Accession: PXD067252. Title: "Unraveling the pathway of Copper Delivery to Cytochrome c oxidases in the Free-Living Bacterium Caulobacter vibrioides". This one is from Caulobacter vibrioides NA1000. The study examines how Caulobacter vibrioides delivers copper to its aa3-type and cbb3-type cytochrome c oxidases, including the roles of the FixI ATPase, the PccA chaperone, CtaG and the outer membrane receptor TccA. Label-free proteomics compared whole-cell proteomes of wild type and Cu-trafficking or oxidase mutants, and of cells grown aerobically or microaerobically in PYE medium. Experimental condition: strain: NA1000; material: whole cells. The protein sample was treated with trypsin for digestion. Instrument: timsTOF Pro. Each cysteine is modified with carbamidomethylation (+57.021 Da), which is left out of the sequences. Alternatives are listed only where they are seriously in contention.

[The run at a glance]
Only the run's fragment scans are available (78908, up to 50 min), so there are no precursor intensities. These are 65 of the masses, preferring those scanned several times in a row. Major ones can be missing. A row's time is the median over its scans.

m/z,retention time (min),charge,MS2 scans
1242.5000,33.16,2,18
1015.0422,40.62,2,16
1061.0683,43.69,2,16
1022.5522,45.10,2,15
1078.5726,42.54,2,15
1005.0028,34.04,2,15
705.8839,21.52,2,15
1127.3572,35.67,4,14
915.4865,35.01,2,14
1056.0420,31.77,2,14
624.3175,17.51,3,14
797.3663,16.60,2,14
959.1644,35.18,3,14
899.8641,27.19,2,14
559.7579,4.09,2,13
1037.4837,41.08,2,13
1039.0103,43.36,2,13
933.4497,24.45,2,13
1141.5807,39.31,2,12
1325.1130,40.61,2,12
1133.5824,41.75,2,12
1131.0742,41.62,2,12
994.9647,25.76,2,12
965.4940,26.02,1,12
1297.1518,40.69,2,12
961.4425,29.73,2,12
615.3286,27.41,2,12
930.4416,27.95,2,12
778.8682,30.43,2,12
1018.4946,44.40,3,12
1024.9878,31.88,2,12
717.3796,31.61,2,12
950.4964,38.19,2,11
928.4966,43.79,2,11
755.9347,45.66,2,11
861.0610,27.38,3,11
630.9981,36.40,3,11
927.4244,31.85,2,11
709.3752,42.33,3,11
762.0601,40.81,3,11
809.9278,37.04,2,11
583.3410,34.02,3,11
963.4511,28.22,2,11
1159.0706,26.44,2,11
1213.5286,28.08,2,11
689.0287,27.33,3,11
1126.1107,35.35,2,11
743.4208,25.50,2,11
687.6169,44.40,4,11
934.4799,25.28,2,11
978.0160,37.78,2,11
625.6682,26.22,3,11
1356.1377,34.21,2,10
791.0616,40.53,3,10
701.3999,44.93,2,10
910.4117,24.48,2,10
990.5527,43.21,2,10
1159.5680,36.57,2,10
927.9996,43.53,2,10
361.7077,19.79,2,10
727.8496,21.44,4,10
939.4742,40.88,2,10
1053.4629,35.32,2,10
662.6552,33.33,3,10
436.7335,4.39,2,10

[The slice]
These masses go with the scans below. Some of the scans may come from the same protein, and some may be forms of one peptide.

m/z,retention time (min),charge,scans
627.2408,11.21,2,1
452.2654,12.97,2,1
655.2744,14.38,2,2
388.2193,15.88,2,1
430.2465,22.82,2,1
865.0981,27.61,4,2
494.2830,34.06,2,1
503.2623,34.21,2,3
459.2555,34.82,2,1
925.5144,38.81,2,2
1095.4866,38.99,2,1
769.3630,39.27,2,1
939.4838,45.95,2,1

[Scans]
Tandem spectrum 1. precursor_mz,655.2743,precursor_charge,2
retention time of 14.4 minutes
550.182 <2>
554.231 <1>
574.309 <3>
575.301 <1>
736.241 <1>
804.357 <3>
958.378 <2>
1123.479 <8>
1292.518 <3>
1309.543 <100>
Possible identities: {"GEFGDDDEGGRR": "probable"}
Source protein: Ribonuclease E (rne, A0A0H3CAR6)
What each peak is:
574.309 y5
804.357 y7 +DD
1123.479 y10 +FGD
736.241 b7
1309.543 prec

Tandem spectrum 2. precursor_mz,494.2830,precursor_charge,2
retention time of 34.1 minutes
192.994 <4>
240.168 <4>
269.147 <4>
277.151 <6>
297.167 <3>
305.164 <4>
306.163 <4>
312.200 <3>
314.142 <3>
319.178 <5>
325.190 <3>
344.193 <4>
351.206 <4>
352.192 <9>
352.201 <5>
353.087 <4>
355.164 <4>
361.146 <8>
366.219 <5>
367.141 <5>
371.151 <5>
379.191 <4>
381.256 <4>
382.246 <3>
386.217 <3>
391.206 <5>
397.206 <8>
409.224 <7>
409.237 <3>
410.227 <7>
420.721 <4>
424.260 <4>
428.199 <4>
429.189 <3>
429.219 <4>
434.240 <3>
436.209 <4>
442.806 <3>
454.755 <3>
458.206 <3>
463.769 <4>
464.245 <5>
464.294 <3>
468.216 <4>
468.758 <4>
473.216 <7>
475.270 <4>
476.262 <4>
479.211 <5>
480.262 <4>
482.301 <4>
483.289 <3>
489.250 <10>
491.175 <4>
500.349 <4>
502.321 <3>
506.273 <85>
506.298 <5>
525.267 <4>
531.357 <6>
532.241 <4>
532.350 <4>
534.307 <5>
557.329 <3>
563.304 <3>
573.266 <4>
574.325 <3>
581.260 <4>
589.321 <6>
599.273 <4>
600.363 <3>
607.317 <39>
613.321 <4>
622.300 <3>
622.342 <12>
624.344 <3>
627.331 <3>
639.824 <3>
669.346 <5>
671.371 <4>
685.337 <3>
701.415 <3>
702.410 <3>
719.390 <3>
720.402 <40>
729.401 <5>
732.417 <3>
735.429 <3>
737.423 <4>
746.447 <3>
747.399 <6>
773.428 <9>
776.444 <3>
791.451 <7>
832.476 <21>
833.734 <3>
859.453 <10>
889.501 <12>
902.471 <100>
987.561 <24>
Possible identities: unassigned

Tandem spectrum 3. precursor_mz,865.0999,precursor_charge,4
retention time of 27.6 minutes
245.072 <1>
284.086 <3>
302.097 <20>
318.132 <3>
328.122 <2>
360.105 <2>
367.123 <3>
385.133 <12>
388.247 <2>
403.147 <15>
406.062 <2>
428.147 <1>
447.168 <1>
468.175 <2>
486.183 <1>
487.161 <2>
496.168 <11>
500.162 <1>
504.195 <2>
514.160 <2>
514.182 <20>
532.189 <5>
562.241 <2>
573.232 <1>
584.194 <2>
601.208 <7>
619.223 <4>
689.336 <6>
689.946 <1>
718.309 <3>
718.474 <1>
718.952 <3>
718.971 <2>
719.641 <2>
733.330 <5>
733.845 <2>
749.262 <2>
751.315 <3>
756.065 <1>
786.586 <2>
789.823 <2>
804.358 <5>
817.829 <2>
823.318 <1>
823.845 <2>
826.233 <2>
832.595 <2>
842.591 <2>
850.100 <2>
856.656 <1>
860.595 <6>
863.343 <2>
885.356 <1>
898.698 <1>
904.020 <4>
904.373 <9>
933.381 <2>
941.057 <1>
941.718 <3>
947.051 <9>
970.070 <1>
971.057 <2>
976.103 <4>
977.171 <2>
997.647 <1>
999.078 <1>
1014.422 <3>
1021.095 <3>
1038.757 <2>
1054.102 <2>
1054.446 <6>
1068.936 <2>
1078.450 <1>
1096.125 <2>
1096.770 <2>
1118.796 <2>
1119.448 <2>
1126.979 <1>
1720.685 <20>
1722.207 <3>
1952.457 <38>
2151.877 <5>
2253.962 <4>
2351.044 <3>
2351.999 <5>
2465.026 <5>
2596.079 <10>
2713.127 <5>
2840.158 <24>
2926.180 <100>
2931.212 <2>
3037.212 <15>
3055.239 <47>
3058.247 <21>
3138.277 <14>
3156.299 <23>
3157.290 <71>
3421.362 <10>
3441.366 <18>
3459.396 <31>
Possible identities: {"DGETESEDEDVVAEGADEDRGEFGDDDEGGRR": "probable"}
Source protein: Ribonuclease E (rne, A0A0H3CAR6)
What each peak is:
388.247 y3 +GRR
689.336 y6 +DEG
804.358 y7 +D
562.241 y10++ +FGD
733.330 y13++ +RGE
718.309 y20+++
751.315 y21+++ +V
2351.044 y22 +V
947.051 y26+++
2926.180 y27 +S
3055.239 y28 +E
3156.299 y29 +T
789.823 y29++++
302.097 b3 +DGE
403.147 b4 +T
532.189 b5 +E
619.223 b6 +S
904.373 y16-NH3++
3037.212 y28-H2O
3138.277 y29-H2O
284.086 b3-H2O
385.133 b4-H2O
514.182 b5-H2O
601.208 b6-H2O
504.195 a5
860.595 prec-H2O++++
318.132 internal TES
360.105 internal DED
3157.290 y29 isotope

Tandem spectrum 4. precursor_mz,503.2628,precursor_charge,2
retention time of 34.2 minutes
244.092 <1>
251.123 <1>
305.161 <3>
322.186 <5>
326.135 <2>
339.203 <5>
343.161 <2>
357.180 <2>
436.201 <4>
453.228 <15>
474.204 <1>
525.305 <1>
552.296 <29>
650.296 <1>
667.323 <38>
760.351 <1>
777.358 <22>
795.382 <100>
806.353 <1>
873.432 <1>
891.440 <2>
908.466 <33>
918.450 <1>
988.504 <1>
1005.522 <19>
Possible identities: no confident match

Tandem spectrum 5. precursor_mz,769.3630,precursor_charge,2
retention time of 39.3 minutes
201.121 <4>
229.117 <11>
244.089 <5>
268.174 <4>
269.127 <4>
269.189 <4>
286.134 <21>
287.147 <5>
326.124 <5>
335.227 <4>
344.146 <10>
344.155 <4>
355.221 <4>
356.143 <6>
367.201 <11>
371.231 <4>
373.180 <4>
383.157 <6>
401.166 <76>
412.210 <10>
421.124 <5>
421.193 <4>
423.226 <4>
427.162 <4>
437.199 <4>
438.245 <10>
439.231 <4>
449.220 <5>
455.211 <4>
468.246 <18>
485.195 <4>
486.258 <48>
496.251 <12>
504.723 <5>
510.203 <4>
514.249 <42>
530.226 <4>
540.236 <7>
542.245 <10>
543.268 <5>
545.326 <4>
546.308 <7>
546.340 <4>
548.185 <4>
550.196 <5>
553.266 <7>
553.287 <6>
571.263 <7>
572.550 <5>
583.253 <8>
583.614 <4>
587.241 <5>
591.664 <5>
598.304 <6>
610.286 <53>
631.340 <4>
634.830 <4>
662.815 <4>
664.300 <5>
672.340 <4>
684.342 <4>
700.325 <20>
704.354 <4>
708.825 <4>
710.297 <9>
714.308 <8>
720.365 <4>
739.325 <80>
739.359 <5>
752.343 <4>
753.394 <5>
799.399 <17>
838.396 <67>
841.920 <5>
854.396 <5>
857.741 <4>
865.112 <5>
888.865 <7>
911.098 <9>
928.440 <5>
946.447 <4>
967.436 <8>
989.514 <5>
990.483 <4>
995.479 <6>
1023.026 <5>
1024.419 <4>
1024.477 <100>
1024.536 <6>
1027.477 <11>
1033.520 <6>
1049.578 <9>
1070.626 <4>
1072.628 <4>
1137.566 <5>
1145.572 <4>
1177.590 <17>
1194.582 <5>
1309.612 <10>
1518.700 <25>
Possible identities: {"DLDGIWVEGDAGYK": "confident"}
Source protein: Ribonuclease E (rne, A0A0H3CAR6)
What each peak is:
367.201 y3 +GYK
553.266 y5 +DA
610.286 y6 +G
739.325 y7 +E
838.396 y8 +V
1024.477 y9 +W
1137.566 y10 +I
1194.582 y11 +G
1309.612 y12 +D
229.117 b2 +DL
344.146 b3 +D
401.166 b4 +G
514.249 b5 +I
700.325 b6 +W
799.399 b7 +V
928.440 b8 +E
383.157 b4-H2O
967.436 b9-H2O
201.121 a2
486.258 a5
672.340 a6

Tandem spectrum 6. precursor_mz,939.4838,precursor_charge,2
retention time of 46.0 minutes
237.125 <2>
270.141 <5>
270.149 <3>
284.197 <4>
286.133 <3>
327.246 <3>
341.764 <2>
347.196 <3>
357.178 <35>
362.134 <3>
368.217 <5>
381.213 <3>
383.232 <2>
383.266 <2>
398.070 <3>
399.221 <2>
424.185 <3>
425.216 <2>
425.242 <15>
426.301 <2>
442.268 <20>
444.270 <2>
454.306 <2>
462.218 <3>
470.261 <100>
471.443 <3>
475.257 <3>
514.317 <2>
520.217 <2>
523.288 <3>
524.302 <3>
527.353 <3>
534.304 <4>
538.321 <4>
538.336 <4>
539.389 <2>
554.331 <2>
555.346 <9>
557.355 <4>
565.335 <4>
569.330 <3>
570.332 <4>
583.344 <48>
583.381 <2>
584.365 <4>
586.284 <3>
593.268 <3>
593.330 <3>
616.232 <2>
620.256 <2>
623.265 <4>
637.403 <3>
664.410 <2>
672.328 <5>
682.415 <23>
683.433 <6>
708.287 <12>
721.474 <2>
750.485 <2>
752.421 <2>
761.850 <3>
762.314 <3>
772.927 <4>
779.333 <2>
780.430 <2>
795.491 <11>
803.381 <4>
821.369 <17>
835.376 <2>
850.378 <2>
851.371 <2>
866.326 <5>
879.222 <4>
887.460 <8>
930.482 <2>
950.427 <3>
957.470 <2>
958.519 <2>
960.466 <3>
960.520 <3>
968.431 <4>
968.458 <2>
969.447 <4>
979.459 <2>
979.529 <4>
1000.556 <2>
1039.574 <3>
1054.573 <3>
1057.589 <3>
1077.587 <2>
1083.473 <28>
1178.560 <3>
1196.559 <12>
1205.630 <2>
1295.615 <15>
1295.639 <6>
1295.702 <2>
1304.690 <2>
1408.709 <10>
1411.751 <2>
Possible identities: {"DLAGLIVIDFIDMDEAK": "confident"}
Source protein: Ribonuclease E (rne, A0A0H3CAR6)
What each peak is:
347.196 y3 +EAK
462.218 y4 +D
593.268 y5 +M
708.287 y6 +D
821.369 y7 +I
968.431 y8 +F
1083.473 y9 +D
1196.559 y10 +I
1295.615 y11 +V
1408.709 y12 +I
357.178 b4
470.261 b5 +L
583.344 b6 +I
682.415 b7 +V
795.491 b8 +I
1057.589 b10 +DF
950.427 y8-H2O
1178.560 y10-H2O
565.335 b6-H2O
664.410 b7-H2O
1039.574 b10-H2O
442.268 a5
555.346 a6
930.482 prec-H2O++
284.197 internal GLI
383.266 internal GLIV
475.257 internal VIDF

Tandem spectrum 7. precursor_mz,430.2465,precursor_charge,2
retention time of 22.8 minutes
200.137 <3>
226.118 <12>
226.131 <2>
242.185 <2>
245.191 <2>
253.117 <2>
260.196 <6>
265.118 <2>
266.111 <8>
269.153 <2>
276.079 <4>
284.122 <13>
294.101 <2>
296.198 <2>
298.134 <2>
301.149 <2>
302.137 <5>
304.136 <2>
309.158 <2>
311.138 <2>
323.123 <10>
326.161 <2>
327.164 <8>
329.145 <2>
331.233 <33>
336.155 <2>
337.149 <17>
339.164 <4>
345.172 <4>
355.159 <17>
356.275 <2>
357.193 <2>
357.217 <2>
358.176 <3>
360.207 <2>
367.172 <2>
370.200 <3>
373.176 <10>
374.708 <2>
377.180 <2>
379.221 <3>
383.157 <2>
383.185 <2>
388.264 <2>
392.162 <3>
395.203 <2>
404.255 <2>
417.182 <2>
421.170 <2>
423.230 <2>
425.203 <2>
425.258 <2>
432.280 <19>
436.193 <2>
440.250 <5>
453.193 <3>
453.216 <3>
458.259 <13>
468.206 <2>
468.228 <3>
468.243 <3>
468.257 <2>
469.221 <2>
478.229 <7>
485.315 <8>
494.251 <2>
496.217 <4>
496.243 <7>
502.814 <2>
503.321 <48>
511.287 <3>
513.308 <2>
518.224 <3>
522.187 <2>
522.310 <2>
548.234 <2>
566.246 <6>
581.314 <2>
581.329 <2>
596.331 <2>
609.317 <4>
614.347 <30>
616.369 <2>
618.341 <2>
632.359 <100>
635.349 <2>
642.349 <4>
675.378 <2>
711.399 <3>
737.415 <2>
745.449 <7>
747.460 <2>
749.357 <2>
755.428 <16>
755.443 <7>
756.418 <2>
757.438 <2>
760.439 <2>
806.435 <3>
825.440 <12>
Possible identities: {"NIEATALK": "confident"}
Source protein: Ribonuclease E (rne, A0A0H3CAR6)
What each peak is:
260.196 y2 +LK
331.233 y3 +A
432.280 y4 +T
503.321 y5 +A
632.359 y6 +E
745.449 y7 +I
242.185 y2-H2O
614.347 y6-H2O
339.164 b3-H2O
200.137 a2

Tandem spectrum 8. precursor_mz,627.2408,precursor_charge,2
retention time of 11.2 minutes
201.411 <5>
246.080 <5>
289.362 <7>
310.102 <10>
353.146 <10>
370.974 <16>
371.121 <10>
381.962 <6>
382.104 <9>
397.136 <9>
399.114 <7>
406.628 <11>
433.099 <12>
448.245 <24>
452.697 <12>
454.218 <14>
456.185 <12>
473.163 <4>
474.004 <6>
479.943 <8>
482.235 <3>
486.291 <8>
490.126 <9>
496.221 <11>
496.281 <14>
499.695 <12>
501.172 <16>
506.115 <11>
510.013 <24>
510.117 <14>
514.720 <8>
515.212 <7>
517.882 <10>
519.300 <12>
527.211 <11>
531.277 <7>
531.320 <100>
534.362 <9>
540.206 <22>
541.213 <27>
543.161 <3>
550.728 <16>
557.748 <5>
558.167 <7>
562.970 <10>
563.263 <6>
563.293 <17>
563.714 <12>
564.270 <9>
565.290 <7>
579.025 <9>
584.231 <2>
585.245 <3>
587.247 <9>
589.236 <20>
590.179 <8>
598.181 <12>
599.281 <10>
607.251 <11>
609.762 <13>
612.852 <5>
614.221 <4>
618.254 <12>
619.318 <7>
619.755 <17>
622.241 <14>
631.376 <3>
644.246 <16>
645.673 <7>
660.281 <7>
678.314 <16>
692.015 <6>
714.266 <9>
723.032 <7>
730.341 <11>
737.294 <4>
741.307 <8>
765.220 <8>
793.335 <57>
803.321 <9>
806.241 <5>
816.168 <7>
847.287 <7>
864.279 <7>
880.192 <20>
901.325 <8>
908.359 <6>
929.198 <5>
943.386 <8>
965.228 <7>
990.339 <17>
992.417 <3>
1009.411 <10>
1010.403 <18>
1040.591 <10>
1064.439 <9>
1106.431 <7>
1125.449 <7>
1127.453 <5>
Possible identities: {"EDTDDDDATTR": "probable"}
Source protein: Ribonuclease E (rne, A0A0H3CAR6)
What each peak is:
448.245 y4
678.314 y6 +DD
793.335 y7 +D
908.359 y8 +D
1009.411 y9 +T
806.241 b7
1106.431 y10-H2O
558.167 b5-H2O

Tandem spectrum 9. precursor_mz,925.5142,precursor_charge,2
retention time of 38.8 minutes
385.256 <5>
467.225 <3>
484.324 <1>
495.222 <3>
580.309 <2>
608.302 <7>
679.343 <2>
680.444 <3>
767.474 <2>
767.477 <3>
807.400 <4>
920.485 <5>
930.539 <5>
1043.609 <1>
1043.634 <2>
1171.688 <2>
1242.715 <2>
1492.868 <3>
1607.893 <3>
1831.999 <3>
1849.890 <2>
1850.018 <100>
Possible identities: {"IEDHLAQIYSPVVPLR": "confident"}
Source protein: Ribonuclease E (rne, A0A0H3CAR6)
What each peak is:
385.256 y3 +PLR
484.324 y4 +V
680.444 y6 +PV
767.477 y7 +S
930.539 y8 +Y
1043.634 y9 +I
1171.688 y10 +Q
1242.715 y11 +A
1492.868 y13 +HL
1607.893 y14 +D
495.222 b4
608.302 b5 +L
679.343 b6 +A
807.400 b7 +Q
920.485 b8 +I
467.225 a4
580.309 a5
1850.018 prec

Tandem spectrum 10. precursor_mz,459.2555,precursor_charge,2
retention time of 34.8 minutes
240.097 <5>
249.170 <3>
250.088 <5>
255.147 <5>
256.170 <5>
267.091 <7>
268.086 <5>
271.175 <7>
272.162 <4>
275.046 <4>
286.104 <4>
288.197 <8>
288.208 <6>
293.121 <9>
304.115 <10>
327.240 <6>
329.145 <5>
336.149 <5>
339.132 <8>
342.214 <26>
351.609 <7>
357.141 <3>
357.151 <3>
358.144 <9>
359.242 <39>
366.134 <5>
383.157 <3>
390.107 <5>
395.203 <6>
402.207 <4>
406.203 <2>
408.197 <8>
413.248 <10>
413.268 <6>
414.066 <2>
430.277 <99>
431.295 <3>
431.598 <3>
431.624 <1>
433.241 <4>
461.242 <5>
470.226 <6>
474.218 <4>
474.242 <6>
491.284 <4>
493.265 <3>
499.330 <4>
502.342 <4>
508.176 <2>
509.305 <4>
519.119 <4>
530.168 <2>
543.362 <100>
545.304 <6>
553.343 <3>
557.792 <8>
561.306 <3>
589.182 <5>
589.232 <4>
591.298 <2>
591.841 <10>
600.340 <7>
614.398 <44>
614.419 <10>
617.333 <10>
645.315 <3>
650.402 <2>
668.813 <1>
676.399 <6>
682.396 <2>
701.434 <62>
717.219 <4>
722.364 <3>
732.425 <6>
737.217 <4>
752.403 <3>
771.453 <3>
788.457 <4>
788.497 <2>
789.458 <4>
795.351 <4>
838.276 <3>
Possible identities: {"ESSALAALR": "confident"}
Source protein: Ribonuclease E (rne, A0A0H3CAR6)
What each peak is:
288.208 y2 +LR
359.242 y3 +A
430.277 y4 +A
543.362 y5 +L
614.398 y6 +A
701.434 y7 +S
788.457 y8 +S
304.115 b3 +ESS
271.175 y2-NH3
342.214 y3-NH3
413.248 y4-NH3
286.104 b3-H2O
357.141 b4-H2O
470.226 b5-H2O
272.162 internal SAL

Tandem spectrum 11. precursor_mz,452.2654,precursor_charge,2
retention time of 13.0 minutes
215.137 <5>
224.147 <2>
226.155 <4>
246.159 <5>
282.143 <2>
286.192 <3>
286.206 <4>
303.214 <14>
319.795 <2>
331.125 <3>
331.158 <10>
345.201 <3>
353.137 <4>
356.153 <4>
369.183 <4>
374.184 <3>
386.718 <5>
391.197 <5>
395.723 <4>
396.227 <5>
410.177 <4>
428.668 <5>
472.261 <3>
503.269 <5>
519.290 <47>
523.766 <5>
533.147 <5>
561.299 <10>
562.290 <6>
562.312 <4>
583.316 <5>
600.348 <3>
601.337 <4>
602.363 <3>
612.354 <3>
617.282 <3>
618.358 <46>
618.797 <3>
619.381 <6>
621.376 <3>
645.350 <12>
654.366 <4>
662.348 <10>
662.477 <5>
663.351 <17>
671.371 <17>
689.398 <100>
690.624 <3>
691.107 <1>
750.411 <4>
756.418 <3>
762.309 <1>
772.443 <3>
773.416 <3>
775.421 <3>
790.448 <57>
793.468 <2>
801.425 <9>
Possible identities: {"ITAVTDRK": "confident"}
Source protein: Ribonuclease E (rne, A0A0H3CAR6)
What each peak is:
303.214 y2 +RK
519.290 y4 +TD
618.358 y5 +V
689.398 y6 +A
345.201 y6++
790.448 y7 +T
395.723 y7++
215.137 b2 +IT
286.192 y2-NH3
600.348 y5-H2O
601.337 y5-NH3
772.443 y7-H2O
773.416 y7-NH3
386.718 y7-H2O++
583.316 b6-H2O

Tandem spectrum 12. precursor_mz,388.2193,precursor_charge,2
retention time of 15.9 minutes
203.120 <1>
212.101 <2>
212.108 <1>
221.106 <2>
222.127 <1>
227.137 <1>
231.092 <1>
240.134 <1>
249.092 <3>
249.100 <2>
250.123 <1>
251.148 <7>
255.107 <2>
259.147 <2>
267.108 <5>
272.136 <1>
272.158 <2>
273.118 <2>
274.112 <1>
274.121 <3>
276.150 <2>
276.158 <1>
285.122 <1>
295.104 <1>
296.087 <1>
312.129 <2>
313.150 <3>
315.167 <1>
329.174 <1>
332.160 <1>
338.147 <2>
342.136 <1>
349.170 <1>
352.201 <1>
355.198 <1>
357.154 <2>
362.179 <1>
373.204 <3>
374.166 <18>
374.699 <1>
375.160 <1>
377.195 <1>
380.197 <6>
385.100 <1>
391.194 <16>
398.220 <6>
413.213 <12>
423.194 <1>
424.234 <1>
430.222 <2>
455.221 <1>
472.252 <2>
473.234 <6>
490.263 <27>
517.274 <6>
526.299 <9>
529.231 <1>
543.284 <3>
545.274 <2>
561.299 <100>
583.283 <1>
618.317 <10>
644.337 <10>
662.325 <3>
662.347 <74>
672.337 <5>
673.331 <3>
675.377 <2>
Compared with scan 11, this peptide measures about 128.09 Da lighter. Shifted by that mass: scan 11's y4 to 391.194 (y3 here), y5 to 490.263 (y4 here), y6 to 561.299 (y5 here), y7 to 662.347 (y6 here).
Possible identities: {"ITAVTDR": "confident"}
Source protein: Ribonuclease E (rne, A0A0H3CAR6)
What each peak is:
391.194 y3 +TDR
490.263 y4 +V
561.299 y5 +A
662.347 y6 +T
272.136 y2-H2O
273.118 y2-NH3
374.166 y3-NH3
472.252 y4-H2O
473.234 y4-NH3
543.284 y5-H2O
644.337 y6-H2O

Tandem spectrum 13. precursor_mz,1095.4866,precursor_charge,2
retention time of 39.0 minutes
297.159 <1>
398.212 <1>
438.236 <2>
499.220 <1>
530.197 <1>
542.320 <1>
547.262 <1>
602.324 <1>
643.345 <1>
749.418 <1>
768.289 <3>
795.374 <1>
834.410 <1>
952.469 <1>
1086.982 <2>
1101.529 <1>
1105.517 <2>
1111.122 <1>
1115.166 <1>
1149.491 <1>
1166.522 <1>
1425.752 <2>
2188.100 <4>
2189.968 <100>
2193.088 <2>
Possible identities: {"DMYDKDLDGIWVEGDAGYK": "possible"}
Source protein: Ribonuclease E (rne, A0A0H3CAR6), if the peptide is right
What each peak is:
438.236 y4
768.289 b6
1166.522 b10
1149.491 b10-NH3
1086.982 prec-NH3++
2189.968 prec

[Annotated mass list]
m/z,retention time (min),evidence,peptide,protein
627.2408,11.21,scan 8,EDTDDDDATTR,rne
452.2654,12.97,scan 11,ITAVTDRK,rne
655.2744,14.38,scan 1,GEFGDDDEGGRR,rne
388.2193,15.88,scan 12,ITAVTDR,rne
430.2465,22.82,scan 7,NIEATALK,rne
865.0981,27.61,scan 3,DGETESEDEDVVAEGADEDRGEFGDDDEGGRR,rne
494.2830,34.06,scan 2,unknown,-
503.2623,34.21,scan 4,unknown,-
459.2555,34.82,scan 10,ESSALAALR,rne
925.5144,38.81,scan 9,IEDHLAQIYSPVVPLR,rne
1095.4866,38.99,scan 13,DMYDKDLDGIWVEGDAGYK (uncertain),"rne, if the peptide is right"
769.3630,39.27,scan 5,DLDGIWVEGDAGYK,rne
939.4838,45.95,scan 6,DLAGLIVIDFIDMDEAK,rne

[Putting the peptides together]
- Scans 1, 3, 5, 6, 7, 8, 9, 10, 11 and 12: 10 peptides of Ribonuclease E (rne, A0A0H3CAR6). These scans cover residues 200-207, 283-296, 328-343, 371-378, 395-411, 474-482, 589-599 and 630-661 of its 898 residues. Scan 13 may belong here too.